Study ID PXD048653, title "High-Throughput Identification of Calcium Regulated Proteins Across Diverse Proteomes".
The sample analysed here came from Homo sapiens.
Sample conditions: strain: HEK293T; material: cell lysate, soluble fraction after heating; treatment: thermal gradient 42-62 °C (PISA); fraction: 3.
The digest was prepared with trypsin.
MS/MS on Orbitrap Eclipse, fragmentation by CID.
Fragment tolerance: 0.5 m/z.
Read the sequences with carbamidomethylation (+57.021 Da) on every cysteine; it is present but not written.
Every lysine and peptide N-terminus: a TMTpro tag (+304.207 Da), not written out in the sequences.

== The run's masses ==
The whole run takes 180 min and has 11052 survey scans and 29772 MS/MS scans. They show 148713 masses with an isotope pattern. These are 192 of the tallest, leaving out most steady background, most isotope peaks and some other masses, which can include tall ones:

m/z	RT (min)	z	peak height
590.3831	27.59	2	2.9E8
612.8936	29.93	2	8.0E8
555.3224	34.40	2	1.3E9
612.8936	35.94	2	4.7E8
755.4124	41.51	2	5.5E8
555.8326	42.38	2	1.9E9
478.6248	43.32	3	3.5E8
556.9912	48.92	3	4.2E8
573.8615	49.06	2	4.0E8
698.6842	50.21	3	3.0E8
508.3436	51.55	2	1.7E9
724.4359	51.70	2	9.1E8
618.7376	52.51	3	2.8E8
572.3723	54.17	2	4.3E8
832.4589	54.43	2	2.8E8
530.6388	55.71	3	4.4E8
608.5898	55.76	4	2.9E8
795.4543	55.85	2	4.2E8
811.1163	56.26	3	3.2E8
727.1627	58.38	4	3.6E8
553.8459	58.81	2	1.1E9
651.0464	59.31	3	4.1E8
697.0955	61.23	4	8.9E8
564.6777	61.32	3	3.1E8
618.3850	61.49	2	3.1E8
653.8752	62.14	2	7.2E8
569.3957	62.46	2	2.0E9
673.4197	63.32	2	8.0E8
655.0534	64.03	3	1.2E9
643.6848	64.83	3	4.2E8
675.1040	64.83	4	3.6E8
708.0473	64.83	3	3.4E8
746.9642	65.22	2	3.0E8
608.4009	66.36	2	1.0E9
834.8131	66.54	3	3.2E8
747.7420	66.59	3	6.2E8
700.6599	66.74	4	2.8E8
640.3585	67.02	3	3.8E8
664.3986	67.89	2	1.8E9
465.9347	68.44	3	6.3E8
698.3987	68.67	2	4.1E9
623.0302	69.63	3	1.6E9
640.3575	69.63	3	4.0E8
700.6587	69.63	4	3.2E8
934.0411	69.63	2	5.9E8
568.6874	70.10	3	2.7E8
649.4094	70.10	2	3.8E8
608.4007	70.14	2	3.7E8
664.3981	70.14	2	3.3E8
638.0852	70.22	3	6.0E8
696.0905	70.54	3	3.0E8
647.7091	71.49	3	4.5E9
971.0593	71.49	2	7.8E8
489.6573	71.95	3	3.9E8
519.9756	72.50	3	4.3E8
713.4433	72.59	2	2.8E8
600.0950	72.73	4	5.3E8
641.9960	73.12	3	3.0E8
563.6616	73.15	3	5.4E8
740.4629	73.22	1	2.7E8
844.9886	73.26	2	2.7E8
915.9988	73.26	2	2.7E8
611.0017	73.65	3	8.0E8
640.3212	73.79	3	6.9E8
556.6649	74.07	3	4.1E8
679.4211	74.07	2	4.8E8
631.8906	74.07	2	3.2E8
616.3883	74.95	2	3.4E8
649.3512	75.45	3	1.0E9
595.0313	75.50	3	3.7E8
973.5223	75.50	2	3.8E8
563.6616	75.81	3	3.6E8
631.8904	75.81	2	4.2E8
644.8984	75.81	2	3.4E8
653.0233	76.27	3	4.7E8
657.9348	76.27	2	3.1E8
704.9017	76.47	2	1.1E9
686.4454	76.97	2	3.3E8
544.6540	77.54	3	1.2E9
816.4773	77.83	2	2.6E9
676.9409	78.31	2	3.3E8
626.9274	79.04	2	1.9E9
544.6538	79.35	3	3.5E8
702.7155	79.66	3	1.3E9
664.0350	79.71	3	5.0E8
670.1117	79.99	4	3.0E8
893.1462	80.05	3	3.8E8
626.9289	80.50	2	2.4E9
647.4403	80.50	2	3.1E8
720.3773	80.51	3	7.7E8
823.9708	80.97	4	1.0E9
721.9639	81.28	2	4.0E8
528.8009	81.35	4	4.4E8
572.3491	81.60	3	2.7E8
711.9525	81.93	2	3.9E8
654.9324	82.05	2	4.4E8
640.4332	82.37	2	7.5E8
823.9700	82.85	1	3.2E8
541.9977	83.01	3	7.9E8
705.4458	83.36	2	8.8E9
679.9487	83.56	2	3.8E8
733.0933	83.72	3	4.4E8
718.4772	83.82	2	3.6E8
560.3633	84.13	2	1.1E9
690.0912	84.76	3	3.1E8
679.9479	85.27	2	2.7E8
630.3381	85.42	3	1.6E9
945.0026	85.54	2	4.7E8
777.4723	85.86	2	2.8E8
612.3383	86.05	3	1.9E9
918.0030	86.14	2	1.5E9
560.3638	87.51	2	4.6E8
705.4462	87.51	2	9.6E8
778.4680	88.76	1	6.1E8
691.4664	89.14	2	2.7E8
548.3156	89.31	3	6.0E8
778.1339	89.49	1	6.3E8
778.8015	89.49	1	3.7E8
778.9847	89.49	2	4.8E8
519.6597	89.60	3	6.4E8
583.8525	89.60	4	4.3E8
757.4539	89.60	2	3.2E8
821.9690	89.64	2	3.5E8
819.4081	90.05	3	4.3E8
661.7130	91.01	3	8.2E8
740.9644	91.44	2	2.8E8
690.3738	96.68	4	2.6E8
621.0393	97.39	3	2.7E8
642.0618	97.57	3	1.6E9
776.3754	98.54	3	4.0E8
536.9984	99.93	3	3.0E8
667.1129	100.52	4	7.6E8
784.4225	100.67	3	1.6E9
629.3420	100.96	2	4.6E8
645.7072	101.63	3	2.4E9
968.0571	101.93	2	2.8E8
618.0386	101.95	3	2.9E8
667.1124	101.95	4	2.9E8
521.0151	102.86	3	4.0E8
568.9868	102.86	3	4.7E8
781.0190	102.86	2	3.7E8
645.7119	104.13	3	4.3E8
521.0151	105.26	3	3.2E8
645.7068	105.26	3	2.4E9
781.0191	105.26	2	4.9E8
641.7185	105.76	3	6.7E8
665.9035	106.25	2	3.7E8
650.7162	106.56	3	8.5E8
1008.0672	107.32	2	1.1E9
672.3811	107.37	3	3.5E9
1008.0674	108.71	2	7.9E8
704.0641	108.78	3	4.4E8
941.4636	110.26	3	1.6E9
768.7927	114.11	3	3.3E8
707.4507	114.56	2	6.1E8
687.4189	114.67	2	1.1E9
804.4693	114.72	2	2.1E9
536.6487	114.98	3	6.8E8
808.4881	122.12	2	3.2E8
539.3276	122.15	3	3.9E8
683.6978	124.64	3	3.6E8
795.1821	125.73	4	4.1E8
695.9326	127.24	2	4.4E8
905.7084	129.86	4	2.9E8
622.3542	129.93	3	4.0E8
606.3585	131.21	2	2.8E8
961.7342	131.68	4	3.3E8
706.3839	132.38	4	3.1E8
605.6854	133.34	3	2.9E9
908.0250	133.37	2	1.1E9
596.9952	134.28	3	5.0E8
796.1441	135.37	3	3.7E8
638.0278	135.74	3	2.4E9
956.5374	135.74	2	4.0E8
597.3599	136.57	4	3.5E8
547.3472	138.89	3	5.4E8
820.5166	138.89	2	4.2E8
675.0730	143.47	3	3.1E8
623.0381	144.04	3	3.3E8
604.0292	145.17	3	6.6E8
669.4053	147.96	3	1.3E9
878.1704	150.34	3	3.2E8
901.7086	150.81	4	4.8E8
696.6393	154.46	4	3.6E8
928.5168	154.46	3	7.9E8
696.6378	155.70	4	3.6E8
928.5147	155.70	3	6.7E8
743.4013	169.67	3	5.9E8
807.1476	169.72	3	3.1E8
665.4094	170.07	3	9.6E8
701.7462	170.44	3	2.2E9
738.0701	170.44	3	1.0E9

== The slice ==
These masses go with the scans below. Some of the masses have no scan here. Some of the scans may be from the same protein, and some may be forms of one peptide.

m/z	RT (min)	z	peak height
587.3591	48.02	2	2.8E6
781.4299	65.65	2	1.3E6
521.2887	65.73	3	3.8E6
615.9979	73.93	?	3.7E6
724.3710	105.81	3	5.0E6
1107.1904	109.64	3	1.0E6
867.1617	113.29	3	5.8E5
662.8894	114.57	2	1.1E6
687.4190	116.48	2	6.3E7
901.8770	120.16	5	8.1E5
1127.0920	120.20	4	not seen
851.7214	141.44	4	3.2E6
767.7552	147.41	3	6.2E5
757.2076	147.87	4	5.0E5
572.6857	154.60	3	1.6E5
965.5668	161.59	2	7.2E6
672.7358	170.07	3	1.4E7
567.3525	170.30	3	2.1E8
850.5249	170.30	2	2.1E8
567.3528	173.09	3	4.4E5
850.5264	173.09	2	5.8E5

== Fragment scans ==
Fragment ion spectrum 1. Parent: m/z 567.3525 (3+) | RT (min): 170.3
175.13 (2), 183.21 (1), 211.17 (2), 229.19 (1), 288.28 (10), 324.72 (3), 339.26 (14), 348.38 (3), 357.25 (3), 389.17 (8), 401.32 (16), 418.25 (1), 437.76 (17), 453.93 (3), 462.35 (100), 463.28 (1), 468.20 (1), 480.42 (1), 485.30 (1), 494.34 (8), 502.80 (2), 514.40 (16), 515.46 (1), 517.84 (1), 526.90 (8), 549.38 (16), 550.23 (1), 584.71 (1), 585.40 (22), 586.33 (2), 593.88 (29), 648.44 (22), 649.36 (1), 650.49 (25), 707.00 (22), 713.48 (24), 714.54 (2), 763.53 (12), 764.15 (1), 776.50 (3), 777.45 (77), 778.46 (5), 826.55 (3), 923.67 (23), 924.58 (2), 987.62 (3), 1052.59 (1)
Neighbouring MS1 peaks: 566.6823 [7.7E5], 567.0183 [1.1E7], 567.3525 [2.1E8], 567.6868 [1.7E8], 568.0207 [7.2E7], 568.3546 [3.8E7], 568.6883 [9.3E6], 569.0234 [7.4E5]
Best candidate: LMVEPLQAILIR
Confidence in the match: 99%
Competing matches: -
From: Cullin-2 (CUL2, Q13617)
Ion assignments:
| m/z | ion |
|---|---|
| 462.35 | y8^2 |
| 777.45 | b4 |
| 593.88 | b8^2 |
| 650.49 | b9^2 |
| 713.48 | y6 |
| 923.67 | y8 |
| 585.40 | y5 |
| 707.00 | b10^2 |
| 648.44 | b3 |
| 437.76 | b5^2 |
| 514.40 | y4 |
| 401.32 | y3 |
| 549.38 | b2 |
| 763.53 | b11^2 |
| 288.28 | y2 |
| 494.34 | b6^2 |
| 526.90 | y9^2 |
| 778.46 | b4 13C |
| 357.25 | y6^2 |
| 324.72 | b3^2 |
| 987.62 | b6 |
| 826.55 | y7 |
| 348.38 | y6-H2O^2 |
| 714.54 | y6 13C |
| 175.13 | y1 |
| 924.58 | y8 13C |
| 586.33 | y5 13C |
| 649.36 | b3 13C |
| 515.46 | y4 13C |
| 550.23 | b2 13C |

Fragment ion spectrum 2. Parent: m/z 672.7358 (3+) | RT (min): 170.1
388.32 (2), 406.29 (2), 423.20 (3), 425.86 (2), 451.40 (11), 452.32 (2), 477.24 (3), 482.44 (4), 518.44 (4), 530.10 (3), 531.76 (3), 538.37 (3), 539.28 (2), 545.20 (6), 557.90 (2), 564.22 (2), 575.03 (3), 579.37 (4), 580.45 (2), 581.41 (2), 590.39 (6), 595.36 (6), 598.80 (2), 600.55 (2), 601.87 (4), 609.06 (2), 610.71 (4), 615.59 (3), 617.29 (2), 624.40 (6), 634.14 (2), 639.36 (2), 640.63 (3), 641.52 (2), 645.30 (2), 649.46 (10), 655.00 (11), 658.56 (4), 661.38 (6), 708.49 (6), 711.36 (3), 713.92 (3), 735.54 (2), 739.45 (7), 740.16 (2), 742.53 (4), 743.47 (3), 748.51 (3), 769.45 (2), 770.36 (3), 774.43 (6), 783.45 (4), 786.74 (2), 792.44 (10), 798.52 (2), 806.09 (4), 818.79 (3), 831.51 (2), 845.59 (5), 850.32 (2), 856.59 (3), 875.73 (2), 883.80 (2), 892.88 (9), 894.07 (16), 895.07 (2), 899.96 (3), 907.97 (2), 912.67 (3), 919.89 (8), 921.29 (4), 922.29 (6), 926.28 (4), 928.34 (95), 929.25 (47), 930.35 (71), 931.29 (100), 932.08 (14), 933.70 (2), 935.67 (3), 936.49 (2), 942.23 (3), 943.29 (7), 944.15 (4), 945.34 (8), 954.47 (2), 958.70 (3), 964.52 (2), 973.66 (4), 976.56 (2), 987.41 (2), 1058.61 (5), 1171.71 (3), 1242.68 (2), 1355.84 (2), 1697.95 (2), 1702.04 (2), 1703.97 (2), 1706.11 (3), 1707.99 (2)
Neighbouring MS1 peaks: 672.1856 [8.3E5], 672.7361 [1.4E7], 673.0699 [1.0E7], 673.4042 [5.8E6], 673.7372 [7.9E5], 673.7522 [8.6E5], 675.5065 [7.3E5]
Best candidate: TALALAIAQELGSK and a sodium ion in place of a proton (+21.982 Da), position not fixed by the fragments
Confidence in the match: 40%
Competing matches: -
From: RuvB-like 1 (RUVBL1, Q9Y265), if the peptide is right
Ion assignments:
| m/z | ion |
|---|---|
| 451.40 | y1 |
| 655.00 | b10^2 |
| 661.38 | b4 |
| 708.49 | y4 |
| 595.36 | y3 |
| 590.39 | b3 |
| 1058.61 | y7 |
| 845.59 | b6 |
| 783.45 | b13^2 |
| 579.37 | b9^2 |
| 806.09 | y13^2 |
| 958.70 | b7 |
| 538.37 | y2 |
| 477.24 | b2 |
| 1171.71 | y8 |
| 713.92 | y11^2 |
| 452.32 | y1 13C |
| 406.29 | b1 |
| 1355.84 | y10 |
| 1242.68 | y9 |

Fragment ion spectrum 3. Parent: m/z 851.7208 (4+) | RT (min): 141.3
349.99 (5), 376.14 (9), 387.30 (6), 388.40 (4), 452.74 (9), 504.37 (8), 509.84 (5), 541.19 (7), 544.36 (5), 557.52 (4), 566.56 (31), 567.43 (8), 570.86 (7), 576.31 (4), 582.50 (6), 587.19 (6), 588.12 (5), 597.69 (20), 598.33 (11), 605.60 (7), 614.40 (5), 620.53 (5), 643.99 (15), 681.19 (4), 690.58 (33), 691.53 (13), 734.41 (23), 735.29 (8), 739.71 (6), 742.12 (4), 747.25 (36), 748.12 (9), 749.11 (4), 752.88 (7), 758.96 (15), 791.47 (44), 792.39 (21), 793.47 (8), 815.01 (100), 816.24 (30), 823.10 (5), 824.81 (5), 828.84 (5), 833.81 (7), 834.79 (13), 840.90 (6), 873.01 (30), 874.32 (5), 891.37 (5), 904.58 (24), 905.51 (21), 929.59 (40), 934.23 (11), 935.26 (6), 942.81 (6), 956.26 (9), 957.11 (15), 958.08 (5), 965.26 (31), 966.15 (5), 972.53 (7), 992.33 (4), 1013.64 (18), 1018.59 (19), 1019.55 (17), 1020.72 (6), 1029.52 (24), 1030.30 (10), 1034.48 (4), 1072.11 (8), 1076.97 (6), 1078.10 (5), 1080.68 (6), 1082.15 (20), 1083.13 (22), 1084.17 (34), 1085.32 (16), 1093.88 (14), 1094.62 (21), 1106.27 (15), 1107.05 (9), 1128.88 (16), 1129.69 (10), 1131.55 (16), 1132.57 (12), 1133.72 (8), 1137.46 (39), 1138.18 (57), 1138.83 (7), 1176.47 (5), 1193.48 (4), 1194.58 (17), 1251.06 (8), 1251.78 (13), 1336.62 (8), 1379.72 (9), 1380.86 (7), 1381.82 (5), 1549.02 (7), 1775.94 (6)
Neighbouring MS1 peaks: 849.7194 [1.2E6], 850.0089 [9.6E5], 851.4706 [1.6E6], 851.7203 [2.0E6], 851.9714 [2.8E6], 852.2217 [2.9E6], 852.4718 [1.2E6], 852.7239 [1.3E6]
Best candidate: AQTEGINISEEALNHLGEIGTKTTLR
Confidence in the match: 99%
Competing matches: -
From: RuvB-like 1 (RUVBL1, Q9Y265)
Ion assignments:
| m/z | ion |
|---|---|
| 791.47 | b5 |
| 1137.46 | y18^2 |
| 747.25 | y11^2 |
| 690.58 | y10^2 |
| 566.56 | b8^2 |
| 873.01 | y13^2 |
| 1029.52 | y16^2 |
| 904.58 | b6 |
| 734.41 | b4 |
| 792.39 | b5 13C |
| 597.69 | y8^2 |
| 1018.59 | b7 |
| 1131.55 | b8 |
| 1106.27 | b18^2 |
| 1093.88 | y17^2 |
| 1132.57 | b8 13C |
| 934.23 | y23^3 |
| 376.14 | b1 |
| 1379.72 | y10 |
| 504.37 | b2 |
| 1251.06 | y20^2 |
| 735.29 | b4 13C |
| 1380.86 | y10 13C |
| 1080.68 | y7 |

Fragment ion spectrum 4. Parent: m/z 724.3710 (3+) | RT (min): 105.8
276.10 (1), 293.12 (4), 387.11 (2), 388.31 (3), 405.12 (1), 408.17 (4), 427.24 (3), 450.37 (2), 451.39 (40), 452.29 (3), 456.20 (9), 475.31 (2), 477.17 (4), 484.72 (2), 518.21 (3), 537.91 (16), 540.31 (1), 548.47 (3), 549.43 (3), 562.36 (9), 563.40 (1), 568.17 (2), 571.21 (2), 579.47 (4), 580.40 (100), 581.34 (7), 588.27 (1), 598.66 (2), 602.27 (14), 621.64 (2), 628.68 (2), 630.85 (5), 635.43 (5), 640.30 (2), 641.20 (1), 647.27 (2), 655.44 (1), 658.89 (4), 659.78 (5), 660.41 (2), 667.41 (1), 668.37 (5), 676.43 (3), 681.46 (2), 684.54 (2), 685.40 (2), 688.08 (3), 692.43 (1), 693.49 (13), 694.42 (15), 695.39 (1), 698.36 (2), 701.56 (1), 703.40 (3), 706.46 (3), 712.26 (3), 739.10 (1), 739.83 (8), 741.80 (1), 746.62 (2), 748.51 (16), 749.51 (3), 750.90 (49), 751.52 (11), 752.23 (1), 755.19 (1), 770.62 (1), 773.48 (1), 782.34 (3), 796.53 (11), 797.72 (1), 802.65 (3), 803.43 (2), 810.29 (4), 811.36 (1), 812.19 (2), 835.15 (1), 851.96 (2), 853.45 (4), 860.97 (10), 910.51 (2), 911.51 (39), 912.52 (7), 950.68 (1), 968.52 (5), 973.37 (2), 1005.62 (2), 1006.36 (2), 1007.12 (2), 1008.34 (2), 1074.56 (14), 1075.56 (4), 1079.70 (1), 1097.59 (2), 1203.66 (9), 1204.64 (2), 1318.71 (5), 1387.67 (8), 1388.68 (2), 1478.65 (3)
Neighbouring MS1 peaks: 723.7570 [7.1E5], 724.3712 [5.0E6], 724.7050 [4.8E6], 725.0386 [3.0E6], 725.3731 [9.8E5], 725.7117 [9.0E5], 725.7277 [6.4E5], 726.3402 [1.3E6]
Best candidate: GLCLYYEDCIEK
Confidence in the match: 99%
Competing matches: -
From: DnaJ homolog subfamily C member 7 (DNAJC7, Q99615)
Ion assignments:
| m/z | ion |
|---|---|
| 580.40 | y2 |
| 451.39 | y1 |
| 911.51 | b5 |
| 748.51 | b4 |
| 537.91 | b6^2 |
| 1074.56 | b6 |
| 602.27 | b7^2 |
| 693.49 | y3 |
| 796.53 | b10^2 |
| 860.97 | b11^2 |
| 1203.66 | b7 |
| 562.36 | y2-H2O |
| 456.20 | b5^2 |
| 739.83 | b9^2 |
| 581.34 | y2 13C |
| 912.52 | b5 13C |
| 659.78 | b8^2 |
| 1318.71 | b8 |
| 968.52 | y5 |
| 630.85 | y7^2 |
| 635.43 | b3 |
| 853.45 | y4 |
| 1075.56 | b6 13C |
| 549.43 | y6^2 |
| 1478.65 | b9 |
| 703.40 | y8-H2O^2 |
| 427.24 | y4^2 |
| 452.29 | y1 13C |
| 676.43 | y3-NH3 |
| 749.51 | b4 13C |
| 1097.59 | y6 |
| 475.31 | b2 |
| 1204.64 | b7 13C |
| 563.40 | y2-H2O 13C |

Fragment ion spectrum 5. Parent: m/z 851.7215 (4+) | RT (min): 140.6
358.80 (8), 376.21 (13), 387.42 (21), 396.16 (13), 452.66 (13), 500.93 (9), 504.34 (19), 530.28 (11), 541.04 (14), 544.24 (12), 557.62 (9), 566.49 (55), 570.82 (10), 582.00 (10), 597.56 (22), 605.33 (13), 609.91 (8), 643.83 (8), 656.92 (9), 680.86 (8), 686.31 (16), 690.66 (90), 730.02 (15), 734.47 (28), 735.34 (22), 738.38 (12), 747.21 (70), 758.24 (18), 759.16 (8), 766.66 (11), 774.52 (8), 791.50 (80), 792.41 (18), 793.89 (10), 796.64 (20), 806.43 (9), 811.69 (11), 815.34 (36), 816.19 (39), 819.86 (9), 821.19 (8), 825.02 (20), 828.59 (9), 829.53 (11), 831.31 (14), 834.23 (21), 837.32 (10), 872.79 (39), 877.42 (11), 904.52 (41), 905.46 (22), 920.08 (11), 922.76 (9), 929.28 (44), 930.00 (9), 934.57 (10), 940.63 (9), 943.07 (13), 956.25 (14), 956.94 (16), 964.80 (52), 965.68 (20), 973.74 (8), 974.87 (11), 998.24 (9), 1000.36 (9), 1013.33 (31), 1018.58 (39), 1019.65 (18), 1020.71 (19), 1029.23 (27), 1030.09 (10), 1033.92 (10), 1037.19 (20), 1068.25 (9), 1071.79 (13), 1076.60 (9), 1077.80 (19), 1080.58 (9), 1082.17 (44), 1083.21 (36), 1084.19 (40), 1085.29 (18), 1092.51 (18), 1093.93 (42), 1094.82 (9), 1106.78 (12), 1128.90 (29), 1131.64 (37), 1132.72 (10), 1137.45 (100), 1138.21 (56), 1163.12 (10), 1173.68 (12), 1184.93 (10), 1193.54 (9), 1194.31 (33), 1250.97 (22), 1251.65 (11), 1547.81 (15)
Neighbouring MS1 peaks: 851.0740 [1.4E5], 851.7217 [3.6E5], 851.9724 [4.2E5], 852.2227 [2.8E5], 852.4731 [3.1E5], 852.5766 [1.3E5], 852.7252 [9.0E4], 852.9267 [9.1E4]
Same precursor as scan 3. The peaks in common include scan 3's y8^2, y10^2, y11^2, y13^2, y16^2, y17^2, y18^2 and y20^2.
Best candidate: AQTEGINISEEALNHLGEIGTKTTLR
Confidence in the match: 99%
Competing matches: -
From: RuvB-like 1 (RUVBL1, Q9Y265)
Ion assignments:
| m/z | ion |
|---|---|
| 1137.45 | y18^2 |
| 690.66 | y10^2 |
| 791.50 | b5 |
| 747.21 | y11^2 |
| 566.49 | b8^2 |
| 964.80 | y15^2 |
| 929.28 | y14^2 |
| 1093.93 | y17^2 |
| 904.52 | b6 |
| 872.79 | y13^2 |
| 1018.58 | b7 |
| 1131.64 | b8 |
| 1013.33 | b16^2 |
| 734.47 | b4 |
| 1029.23 | y16^2 |
| 597.56 | y8^2 |
| 1250.97 | y20^2 |
| 905.46 | b6 13C |
| 504.34 | b2 |
| 1019.65 | b7 13C |
| 792.41 | b5 13C |
| 1547.81 | b12 |
| 541.04 | y7^2 |
| 376.21 | b1 |
| 605.33 | b3 |
| 1132.72 | b8 13C |
| 922.76 | y5 |
| 1080.58 | y7 |

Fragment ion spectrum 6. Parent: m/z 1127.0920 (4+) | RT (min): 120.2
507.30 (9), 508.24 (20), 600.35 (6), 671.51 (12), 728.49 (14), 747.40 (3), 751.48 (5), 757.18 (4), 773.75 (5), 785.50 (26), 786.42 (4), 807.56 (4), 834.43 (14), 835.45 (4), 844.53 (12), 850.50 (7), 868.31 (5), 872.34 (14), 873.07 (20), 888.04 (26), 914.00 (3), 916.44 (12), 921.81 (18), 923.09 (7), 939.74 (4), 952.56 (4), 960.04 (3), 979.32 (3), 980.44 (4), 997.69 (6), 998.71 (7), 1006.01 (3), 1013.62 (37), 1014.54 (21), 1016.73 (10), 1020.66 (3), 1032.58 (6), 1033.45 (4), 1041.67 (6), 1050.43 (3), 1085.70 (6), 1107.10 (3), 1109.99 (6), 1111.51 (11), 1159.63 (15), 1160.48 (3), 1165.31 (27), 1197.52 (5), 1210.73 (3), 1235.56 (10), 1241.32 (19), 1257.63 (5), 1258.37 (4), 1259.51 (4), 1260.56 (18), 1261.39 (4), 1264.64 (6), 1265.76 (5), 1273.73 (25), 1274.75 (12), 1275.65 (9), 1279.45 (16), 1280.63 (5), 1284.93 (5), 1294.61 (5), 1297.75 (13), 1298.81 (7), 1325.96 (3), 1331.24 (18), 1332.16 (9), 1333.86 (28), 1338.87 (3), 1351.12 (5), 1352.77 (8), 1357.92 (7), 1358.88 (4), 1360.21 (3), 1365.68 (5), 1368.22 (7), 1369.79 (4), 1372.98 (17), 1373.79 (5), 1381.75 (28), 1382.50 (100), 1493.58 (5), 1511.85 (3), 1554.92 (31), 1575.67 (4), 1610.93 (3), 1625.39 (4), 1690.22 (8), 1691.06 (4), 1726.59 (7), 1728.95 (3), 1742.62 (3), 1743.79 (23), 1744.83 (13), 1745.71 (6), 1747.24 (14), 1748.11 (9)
Best candidate: IKETKEVYEGEVTELTPCETENPMGGYGK
Confidence in the match: 99%
Competing matches: -
From: RuvB-like 1 (RUVBL1, Q9Y265)
Ion assignments:
| m/z | ion |
|---|---|
| 1013.62 | y7 |
| 1381.75 | b16^2 |
| 1165.31 | b22^3 |
| 785.50 | y5 |
| 888.04 | b15^3 |
| 1743.79 | y13 |
| 1014.54 | y7 13C |
| 508.24 | y2 |
| 1241.32 | b24^3 |
| 921.81 | b16^3 |
| 1331.24 | b15^2 |
| 1372.98 | b16-H2O^2 |
| 728.49 | y4 |
| 1747.24 | b22^2 |
| 1744.83 | y13 13C |
| 671.51 | y3 |
| 916.44 | y6 |
| 507.30 | y7^2 |
| 1352.77 | b28^3 |
| 1690.22 | b21^2 |
| 923.09 | y14^2 |
| 1625.39 | b20^2 |
| 786.42 | y5 13C |

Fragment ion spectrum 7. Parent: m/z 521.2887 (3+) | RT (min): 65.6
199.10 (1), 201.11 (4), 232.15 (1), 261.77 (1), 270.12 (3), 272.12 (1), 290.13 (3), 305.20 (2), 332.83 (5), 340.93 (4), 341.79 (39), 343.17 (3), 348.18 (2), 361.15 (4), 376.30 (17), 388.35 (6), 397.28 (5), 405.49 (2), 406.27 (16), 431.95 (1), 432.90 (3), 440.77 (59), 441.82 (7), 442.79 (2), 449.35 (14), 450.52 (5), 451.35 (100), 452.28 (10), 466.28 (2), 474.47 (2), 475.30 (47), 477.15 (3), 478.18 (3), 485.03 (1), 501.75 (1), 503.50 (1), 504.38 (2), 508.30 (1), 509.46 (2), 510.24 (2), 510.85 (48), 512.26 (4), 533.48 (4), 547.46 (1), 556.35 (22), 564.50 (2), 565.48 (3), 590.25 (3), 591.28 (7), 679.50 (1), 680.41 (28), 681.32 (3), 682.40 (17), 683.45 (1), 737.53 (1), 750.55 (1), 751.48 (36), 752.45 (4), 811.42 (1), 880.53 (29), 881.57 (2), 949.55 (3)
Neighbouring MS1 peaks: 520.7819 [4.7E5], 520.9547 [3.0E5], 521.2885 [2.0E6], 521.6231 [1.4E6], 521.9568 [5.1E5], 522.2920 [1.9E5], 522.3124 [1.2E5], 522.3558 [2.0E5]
Best candidate: DLFAECAK
Confidence in the match: 99%
Competing matches: -
From: General transcription factor IIH subunit 1 (GTF2H1, P32780)
Ion assignments:
| m/z | ion |
|---|---|
| 451.35 | y1 |
| 440.77 | b5^2 |
| 341.79 | y3^2 |
| 751.48 | b4 |
| 880.53 | b5 |
| 680.41 | b3 |
| 556.35 | b7^2 |
| 376.30 | b4^2 |
| 682.40 | y3 |
| 406.27 | y4^2 |
| 452.28 | y1 13C |
| 397.28 | y4-H2O^2 |
| 752.45 | b4 13C |
| 533.48 | b2 |
| 681.32 | b3 13C |
| 504.38 | y2-H2O |
| 881.57 | b5 13C |
| 811.42 | y4 |
| 683.45 | y3 13C |

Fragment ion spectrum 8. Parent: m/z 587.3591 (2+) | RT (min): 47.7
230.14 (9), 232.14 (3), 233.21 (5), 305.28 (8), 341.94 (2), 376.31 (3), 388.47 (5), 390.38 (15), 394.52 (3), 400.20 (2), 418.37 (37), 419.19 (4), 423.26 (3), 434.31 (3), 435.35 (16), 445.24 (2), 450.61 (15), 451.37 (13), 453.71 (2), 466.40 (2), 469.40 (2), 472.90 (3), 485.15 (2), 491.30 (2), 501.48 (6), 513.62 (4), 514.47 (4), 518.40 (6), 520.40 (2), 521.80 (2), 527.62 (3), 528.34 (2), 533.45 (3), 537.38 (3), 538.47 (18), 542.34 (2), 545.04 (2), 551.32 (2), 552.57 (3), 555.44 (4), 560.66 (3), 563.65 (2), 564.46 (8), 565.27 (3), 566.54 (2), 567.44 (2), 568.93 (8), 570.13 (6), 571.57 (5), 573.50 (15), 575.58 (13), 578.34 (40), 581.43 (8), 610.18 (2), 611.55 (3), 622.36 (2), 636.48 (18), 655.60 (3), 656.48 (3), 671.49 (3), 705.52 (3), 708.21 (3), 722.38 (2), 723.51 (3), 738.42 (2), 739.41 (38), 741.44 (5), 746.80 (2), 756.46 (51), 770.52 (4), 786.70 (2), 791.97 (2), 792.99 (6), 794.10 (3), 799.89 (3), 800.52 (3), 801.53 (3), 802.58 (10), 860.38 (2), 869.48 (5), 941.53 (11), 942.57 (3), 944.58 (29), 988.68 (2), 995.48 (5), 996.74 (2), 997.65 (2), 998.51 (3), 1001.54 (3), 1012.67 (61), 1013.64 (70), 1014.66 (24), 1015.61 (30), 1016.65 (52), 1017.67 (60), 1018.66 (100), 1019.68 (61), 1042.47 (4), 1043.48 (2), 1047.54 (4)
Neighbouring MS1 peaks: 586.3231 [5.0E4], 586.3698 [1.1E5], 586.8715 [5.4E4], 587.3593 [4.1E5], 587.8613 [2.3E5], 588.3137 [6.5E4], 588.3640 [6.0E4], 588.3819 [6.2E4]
Best candidate: not identified

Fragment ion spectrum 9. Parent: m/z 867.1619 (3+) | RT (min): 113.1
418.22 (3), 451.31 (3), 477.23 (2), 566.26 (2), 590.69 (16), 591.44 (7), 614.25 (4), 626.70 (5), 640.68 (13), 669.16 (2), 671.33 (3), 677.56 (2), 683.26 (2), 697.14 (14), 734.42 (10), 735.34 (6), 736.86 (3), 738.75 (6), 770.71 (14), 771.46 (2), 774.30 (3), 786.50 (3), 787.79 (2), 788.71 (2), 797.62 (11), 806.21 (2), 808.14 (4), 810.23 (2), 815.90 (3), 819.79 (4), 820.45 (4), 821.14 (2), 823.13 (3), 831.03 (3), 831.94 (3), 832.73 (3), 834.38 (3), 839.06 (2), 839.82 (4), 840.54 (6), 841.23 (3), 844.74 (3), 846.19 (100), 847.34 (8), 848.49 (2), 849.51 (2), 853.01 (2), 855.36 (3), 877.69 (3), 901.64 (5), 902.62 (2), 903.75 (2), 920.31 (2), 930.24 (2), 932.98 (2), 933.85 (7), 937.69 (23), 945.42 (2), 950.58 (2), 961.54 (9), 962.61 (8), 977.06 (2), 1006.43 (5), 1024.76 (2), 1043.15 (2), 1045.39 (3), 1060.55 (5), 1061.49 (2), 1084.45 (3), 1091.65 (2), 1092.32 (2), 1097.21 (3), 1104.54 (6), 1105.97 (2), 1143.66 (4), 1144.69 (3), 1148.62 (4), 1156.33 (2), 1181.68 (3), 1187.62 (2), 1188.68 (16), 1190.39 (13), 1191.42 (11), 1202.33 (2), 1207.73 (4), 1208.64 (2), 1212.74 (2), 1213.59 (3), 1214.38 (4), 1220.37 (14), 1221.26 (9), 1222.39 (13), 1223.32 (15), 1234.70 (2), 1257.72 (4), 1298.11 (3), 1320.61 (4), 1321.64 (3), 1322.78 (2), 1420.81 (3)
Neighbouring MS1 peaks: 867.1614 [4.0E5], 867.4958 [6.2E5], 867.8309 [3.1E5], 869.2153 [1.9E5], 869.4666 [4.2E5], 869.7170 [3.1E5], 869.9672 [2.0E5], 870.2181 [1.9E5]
Best candidate: LSKNEVLM(+15.99)VNIGSLSTGGR
Confidence in the match: 99%
Competing matches: -
From: Eukaryotic translation initiation factor 2 subunit 3 (EIF2S3, P41091) (or a close relative)
Ion assignments:
| m/z | ion |
|---|---|
| 937.69 | b3 |
| 770.71 | b8^2 |
| 697.14 | b7^2 |
| 640.68 | b6^2 |
| 734.42 | y8 |
| 961.54 | y10 |
| 735.34 | y8 13C |
| 1060.55 | y11 |
| 1207.73 | y12 |
| 831.94 | y16^2 |
| 1061.49 | y11 13C |
| 477.23 | y5 |
| 1208.64 | y12 13C |

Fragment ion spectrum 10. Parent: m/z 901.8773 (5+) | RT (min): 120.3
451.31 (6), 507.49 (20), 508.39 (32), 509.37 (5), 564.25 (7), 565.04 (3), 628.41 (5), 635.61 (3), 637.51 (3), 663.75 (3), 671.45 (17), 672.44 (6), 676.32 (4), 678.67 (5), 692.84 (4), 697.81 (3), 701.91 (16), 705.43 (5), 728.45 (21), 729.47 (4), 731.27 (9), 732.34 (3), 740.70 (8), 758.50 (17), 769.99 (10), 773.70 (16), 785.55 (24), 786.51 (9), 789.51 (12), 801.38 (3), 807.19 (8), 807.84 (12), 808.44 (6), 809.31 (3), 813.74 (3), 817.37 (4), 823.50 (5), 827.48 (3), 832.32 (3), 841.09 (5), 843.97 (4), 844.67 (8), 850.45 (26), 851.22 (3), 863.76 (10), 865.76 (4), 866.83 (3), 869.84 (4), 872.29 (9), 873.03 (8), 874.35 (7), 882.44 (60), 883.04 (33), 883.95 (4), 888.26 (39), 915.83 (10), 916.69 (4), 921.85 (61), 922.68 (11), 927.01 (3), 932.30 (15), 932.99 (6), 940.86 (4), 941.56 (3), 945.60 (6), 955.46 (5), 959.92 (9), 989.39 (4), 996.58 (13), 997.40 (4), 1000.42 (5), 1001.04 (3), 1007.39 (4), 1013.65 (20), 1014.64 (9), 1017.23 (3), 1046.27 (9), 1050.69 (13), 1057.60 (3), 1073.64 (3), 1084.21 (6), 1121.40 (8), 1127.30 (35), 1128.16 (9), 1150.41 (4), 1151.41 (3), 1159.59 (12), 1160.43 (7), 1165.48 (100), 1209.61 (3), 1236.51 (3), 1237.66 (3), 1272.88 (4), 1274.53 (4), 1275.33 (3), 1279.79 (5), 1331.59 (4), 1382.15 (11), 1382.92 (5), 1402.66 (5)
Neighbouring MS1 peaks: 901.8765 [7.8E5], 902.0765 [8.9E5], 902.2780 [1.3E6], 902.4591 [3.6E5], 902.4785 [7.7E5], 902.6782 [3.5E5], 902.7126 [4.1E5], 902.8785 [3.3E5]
Same neutral mass as scan 6, at another charge and at about the same time. Shared peaks include that scan's b16^2, b16^3, y2, y3, y4, y5, y7 and y7^2.
Best candidate: IKETKEVYEGEVTELTPCETENPMGGYGK
Confidence in the match: 99%
Competing matches: -
From: RuvB-like 1 (RUVBL1, Q9Y265)
Ion assignments:
| m/z | ion |
|---|---|
| 921.85 | b16^3 |
| 888.26 | b15^3 |
| 1127.30 | b21^3 or y8 |
| 508.39 | y2 |
| 850.45 | b2 or b14^3 |
| 785.55 | y5 |
| 728.45 | y4 |
| 1013.65 | y7 |
| 507.49 | y7^2 |
| 671.45 | y3 |
| 996.58 | y7-NH3 |
| 1382.15 | b16^2 |
| 786.51 | y5 13C |
| 1014.64 | y7 13C |
| 672.44 | y3 13C |
| 451.31 | y1 |
| 509.37 | y2 13C |
| 729.47 | y4 13C |
| 997.40 | y7-NH3 13C |

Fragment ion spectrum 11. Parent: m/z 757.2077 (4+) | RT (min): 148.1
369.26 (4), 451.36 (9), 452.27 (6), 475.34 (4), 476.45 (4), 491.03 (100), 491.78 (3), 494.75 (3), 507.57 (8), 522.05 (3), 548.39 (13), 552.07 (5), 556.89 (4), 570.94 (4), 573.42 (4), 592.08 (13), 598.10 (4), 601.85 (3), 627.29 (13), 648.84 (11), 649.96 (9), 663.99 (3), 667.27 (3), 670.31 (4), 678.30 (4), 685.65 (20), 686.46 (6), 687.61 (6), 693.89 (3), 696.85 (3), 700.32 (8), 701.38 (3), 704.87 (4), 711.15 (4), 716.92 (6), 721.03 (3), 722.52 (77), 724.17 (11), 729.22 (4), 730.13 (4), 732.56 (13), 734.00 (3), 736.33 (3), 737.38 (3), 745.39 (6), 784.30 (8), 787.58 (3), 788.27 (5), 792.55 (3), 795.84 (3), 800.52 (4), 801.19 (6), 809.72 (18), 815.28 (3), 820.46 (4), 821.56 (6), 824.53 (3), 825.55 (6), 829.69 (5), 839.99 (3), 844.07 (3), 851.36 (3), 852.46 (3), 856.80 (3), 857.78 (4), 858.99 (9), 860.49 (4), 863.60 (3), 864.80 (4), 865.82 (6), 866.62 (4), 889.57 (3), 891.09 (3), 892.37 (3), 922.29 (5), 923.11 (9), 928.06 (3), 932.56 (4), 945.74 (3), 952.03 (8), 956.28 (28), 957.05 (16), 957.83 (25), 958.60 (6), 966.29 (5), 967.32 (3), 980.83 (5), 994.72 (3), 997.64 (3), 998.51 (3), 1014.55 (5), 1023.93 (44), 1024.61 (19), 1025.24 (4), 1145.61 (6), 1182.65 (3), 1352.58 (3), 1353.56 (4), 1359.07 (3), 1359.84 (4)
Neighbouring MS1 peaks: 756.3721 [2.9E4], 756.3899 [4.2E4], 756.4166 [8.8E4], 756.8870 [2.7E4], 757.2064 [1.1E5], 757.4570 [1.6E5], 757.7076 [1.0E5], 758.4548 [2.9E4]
Best candidate: FKEVGEAFTILSDPKK
Confidence in the match: 99%
Competing matches: -
From: DnaJ homolog subfamily C member 7 (DNAJC7, Q99615)
Ion assignments:
| m/z | ion |
|---|---|
| 491.03 | y3^2 |
| 1023.93 | b13^2 |
| 957.83 | y12^2 |
| 685.65 | b7^2 |
| 809.72 | b9^2 |
| 592.08 | y5^2 |
| 548.39 | y4^2 |
| 648.84 | y6^2 |
| 451.36 | y1 |
| 858.99 | y15^3 |
| 1182.65 | y5 |

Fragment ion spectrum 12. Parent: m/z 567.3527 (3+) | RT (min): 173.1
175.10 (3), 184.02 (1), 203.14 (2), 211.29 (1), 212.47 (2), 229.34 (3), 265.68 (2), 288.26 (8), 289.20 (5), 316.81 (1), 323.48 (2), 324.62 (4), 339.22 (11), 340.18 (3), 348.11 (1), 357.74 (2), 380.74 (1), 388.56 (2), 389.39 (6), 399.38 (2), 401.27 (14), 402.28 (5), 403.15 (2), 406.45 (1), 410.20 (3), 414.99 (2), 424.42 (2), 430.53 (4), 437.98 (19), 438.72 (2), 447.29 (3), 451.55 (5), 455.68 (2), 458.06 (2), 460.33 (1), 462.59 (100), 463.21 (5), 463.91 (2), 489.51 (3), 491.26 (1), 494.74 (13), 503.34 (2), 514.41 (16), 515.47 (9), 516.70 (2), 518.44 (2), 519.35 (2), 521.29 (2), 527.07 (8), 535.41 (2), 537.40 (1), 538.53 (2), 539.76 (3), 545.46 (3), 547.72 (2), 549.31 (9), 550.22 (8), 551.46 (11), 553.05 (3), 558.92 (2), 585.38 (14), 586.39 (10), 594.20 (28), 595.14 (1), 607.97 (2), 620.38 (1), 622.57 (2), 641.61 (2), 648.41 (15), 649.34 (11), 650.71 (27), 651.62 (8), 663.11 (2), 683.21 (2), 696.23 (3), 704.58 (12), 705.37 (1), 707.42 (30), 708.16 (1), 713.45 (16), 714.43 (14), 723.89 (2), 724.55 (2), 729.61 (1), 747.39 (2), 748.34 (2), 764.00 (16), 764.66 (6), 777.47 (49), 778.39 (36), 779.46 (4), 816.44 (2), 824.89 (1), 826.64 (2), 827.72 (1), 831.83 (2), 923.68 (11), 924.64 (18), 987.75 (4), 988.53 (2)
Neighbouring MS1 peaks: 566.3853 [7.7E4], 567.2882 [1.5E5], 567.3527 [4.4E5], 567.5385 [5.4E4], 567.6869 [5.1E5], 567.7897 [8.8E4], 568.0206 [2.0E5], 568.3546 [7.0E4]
The same precursor as scan 1, but 3 min later. The peaks in common include that scan's y2, y3, y4, y5, y6, y8, y8^2 and y9^2.
Best candidate: LMVEPLQAILIR
Confidence in the match: 99%
Competing matches: -
From: Cullin-2 (CUL2, Q13617)
Ion assignments:
| m/z | ion |
|---|---|
| 462.59 | y8^2 |
| 777.47 | b4 |
| 707.42 | b10^2 |
| 594.20 | b8^2 |
| 650.71 | b9^2 |
| 437.98 | b5^2 |
| 713.45 | y6 |
| 514.41 | y4 |
| 648.41 | b3 |
| 401.27 | y3 |
| 585.38 | y5 |
| 494.74 | b6^2 |
| 923.68 | y8 |
| 549.31 | b2 |
| 527.07 | y9^2 |
| 288.26 | y2 |
| 402.28 | y3 13C |
| 175.10 | y1 |

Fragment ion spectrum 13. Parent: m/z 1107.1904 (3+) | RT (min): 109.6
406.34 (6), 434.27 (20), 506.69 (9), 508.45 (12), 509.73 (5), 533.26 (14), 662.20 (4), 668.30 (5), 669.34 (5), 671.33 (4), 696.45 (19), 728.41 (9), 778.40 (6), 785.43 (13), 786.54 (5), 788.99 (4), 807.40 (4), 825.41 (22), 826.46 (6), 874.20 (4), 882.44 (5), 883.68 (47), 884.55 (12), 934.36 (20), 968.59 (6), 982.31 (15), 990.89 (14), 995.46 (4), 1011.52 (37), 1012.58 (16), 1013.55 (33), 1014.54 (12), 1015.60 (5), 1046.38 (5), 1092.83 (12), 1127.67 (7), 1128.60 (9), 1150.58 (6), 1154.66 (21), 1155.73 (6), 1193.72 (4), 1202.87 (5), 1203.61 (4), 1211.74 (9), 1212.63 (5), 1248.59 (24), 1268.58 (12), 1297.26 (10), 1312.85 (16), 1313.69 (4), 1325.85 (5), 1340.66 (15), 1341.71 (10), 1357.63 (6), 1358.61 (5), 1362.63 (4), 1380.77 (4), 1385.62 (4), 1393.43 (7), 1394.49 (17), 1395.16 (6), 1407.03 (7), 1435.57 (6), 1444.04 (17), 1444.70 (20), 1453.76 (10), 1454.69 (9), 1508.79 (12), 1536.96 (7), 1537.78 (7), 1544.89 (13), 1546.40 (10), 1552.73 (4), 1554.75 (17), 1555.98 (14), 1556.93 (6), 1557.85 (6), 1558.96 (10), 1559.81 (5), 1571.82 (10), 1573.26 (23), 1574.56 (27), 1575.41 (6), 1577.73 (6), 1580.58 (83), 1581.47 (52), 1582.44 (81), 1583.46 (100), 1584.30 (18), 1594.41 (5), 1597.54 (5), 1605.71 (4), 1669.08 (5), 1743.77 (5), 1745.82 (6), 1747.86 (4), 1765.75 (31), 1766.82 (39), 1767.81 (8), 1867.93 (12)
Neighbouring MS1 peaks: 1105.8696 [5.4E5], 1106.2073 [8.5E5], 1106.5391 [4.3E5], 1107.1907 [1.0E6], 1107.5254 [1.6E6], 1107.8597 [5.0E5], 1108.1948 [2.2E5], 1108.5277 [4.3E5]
Against scan 6, this peptide measures about 1185.79 Da lighter. Shared peaks include that scan's y2, y3, y4, y5 and y7.
Best candidate: EVYEGEVTELTPCETENPMGGYGK with a sodium ion in place of a proton (+21.982 Da) (unlocalised)
Confidence in the match: 90%
Competing matches: -
From: RuvB-like 1 (RUVBL1, Q9Y265)
Ion assignments:
| m/z | ion |
|---|---|
| 883.68 | y13^2 |
| 1766.82 | y13 13C |
| 1011.52 | b6 |
| 1013.55 | y7 |
| 1765.75 | y13 |
| 825.41 | b4 |
| 434.27 | b1 |
| 934.36 | y14^2 |
| 696.45 | b3 |
| 1394.49 | y22^2 |
| 1444.04 | y23^2 |
| 1554.75 | b11 |
| 1312.85 | y21^2 |
| 1012.58 | b6 13C |
| 1340.66 | b9 |
| 982.31 | b14^2 |
| 533.26 | b2 |
| 990.89 | y15^2 |
| 785.43 | y5 |
| 1014.54 | y7 13C |
| 508.45 | y2 |
| 1508.79 | y11 |
| 1453.76 | b10 |
| 1341.71 | b9 13C |
| 1454.69 | b10 13C |
| 1211.74 | b8 |
| 728.41 | y4 |
| 1127.67 | y8 |
| 1357.63 | y10 |
| 406.34 | a1 |
| 1358.61 | y10 13C |
| 786.54 | y5 13C |
| 882.44 | b5 |
| 1212.63 | b8 13C |
| 671.33 | y3 |
| 995.46 | y7-H2O |
| 807.40 | b4-H2O |

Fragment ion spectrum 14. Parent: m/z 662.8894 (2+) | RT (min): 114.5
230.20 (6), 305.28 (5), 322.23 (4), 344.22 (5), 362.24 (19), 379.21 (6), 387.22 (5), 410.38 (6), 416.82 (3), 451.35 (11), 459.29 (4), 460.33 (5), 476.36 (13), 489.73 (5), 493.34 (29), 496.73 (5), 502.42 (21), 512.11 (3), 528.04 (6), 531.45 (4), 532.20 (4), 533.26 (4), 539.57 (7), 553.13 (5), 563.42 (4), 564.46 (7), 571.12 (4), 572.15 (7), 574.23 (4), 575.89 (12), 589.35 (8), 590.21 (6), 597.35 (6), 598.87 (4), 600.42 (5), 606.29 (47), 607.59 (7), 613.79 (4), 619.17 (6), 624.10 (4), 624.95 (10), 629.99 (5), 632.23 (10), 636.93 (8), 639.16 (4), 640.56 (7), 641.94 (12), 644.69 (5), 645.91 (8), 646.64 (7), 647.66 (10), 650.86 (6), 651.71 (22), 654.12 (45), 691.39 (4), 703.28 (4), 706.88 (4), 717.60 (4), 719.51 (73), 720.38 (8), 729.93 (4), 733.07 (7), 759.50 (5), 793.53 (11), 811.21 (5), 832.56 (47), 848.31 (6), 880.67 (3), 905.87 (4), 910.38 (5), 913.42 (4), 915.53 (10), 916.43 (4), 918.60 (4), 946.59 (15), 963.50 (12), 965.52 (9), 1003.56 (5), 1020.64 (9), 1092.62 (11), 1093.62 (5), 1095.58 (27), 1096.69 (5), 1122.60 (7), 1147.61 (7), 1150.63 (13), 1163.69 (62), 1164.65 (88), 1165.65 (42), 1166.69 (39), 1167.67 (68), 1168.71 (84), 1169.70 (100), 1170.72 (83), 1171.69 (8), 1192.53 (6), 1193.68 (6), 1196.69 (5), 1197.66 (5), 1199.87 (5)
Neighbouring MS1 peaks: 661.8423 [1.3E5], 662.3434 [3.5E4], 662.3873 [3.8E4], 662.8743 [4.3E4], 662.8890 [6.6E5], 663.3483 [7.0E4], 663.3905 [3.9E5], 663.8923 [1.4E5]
Best candidate: GMLILNGFR
Confidence in the match: 99%
Competing matches: -
From: Pogo transposable element with KRAB domain (POGK, Q9P215)
Ion assignments:
| m/z | ion |
|---|---|
| 719.51 | y6 or b4 |
| 606.29 | y5 or b3 |
| 832.56 | y7 |
| 654.12 | p-H2O^2 |
| 493.34 | b2 or y4 |
| 362.24 | b1 |
| 946.59 | b6 |
| 1150.63 | b8 |
| 963.50 | y8 |
| 379.21 | y3 |
| 305.28 | y2-NH3 |
| 1003.56 | b7 |
| 918.60 | a6 |
| 322.23 | y2 |

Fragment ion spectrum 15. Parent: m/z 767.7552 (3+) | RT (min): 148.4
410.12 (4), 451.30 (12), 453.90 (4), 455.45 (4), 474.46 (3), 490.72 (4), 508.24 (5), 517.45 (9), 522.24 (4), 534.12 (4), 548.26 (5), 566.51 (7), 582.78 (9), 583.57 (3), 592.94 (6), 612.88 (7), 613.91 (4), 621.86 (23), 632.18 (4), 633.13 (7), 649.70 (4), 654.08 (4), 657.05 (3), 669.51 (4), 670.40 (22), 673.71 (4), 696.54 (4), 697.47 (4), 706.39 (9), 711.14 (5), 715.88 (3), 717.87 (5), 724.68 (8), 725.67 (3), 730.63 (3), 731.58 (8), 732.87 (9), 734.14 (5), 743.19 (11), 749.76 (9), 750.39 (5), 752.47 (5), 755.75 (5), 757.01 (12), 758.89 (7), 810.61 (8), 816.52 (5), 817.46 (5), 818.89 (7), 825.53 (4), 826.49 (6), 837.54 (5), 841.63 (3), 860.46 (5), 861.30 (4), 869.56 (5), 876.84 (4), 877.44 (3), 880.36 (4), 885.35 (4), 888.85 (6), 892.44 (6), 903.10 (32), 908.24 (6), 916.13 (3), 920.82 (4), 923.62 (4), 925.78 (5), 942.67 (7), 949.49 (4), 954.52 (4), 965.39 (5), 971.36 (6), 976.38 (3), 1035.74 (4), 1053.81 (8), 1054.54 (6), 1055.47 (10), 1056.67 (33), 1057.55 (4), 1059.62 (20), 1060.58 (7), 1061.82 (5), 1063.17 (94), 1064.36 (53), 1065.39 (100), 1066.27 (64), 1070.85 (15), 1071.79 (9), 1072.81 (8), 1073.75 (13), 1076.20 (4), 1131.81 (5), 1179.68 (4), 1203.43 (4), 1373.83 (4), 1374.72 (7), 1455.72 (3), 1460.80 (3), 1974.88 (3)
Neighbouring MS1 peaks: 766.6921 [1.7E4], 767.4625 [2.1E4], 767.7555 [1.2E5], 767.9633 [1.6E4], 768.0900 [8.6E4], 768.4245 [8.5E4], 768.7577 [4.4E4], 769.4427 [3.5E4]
Best candidate: unidentified

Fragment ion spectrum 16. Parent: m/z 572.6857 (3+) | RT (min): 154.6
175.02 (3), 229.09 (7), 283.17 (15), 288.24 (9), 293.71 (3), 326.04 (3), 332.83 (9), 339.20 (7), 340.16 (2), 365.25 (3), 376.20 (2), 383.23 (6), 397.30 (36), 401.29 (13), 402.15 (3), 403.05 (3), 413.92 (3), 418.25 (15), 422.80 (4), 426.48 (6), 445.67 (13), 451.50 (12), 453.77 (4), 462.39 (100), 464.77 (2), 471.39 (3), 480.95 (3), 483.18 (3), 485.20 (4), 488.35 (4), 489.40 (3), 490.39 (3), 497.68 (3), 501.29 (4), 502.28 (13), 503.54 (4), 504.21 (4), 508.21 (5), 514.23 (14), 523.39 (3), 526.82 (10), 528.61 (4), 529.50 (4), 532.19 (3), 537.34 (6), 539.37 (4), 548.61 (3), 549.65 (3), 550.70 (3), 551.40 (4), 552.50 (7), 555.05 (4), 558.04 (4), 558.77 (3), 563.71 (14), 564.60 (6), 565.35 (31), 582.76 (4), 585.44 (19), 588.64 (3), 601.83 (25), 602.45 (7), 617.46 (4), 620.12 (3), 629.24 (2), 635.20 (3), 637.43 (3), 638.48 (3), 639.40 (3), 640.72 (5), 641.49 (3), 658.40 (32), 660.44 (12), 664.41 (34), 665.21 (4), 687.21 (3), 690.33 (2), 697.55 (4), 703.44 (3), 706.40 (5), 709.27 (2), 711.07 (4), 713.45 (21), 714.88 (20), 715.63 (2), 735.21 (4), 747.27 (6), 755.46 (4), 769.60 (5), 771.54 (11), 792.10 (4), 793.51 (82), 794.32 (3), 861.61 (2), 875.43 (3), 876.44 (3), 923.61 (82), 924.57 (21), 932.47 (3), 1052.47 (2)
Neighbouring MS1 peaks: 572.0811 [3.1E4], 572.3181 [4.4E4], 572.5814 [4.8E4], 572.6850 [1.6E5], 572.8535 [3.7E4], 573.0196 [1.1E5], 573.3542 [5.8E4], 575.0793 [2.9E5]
Against scan 12, the neutral mass is about 16.00 Da heavier. Recurring here: that scan's y2, y3, y4, y5, y6, y8, y8^2 and y9^2. Shifted by that mass, divided by the ion's charge: scan 12's b2 to 565.35, b3 to 664.41, b4 to 793.51, b6^2 to 502.28, b8^2 to 601.83.
Best candidate: LM(+15.99)VEPLQAILIR
Confidence in the match: 99%
Competing matches: -
From: Cullin-2 (CUL2, Q13617)
Ion assignments:
| m/z | ion |
|---|---|
| 462.39 | y8^2 |
| 923.61 | y8 |
| 793.51 | b4 |
| 397.30 | b4^2 |
| 664.41 | b3 |
| 658.40 | b9^2 |
| 565.35 | b2 |
| 601.83 | b8^2 |
| 924.57 | y8 13C |
| 713.45 | y6 |
| 714.88 | b10^2 |
| 585.44 | y5 |
| 283.17 | b2^2 |
| 418.25 | b1 |
| 514.23 | y4 |
| 401.29 | y3 |
| 502.28 | b6^2 |
| 771.54 | b11^2 |
| 526.82 | y9^2 |
| 332.83 | b3^2 |
| 288.24 | y2 |
| 537.34 | a2 |
| 402.15 | y3 13C |
| 794.32 | b4 13C |

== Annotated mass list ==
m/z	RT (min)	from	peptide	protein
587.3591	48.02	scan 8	unlabelled	-
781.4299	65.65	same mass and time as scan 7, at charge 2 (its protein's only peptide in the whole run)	DLFAECAK	GTF2H1 (rests on one peptide)
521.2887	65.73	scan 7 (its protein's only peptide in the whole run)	DLFAECAK	GTF2H1 (rests on one peptide)
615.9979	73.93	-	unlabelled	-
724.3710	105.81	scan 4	GLCLYYEDCIEK	DNAJC7
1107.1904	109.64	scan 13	EVYEGEVTELTPCETENPMGGYGK, carrying a sodium ion in place of a proton (+21.982 Da) at an undetermined site	RUVBL1
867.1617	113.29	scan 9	LSKNEVLM(+15.99)VNIGSLSTGGR	EIF2S3 (or a close relative)
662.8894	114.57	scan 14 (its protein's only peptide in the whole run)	GMLILNGFR	POGK (rests on one peptide)
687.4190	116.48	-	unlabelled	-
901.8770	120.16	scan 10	IKETKEVYEGEVTELTPCETENPMGGYGK	RUVBL1
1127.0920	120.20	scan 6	IKETKEVYEGEVTELTPCETENPMGGYGK	RUVBL1
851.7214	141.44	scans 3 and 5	AQTEGINISEEALNHLGEIGTKTTLR	RUVBL1
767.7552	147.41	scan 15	unlabelled	-
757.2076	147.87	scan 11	FKEVGEAFTILSDPKK	DNAJC7
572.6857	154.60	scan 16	LM(+15.99)VEPLQAILIR	CUL2
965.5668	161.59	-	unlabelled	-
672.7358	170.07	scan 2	TALALAIAQELGSK + a sodium ion in place of a proton (+21.982 Da) (site open) (only a guess)	RUVBL1, if the peptide is right
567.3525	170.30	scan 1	LMVEPLQAILIR	CUL2
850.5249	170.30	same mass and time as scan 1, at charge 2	LMVEPLQAILIR	CUL2
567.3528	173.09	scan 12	LMVEPLQAILIR	CUL2
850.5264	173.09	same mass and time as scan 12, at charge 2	LMVEPLQAILIR	CUL2

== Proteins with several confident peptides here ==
- Scans 3, 5, 6, 10 and 13: 3 peptides of RuvB-like 1 (RUVBL1, Q9Y265). These scans cover residues 124-152 and 379-404 of its 456 residues. Scan 2 may belong here too.
- Scans 4 and 11: 2 peptides of DnaJ homolog subfamily C member 7 (DNAJC7, Q99615). These scans cover residues 217-228 and 428-443 of its 494 residues.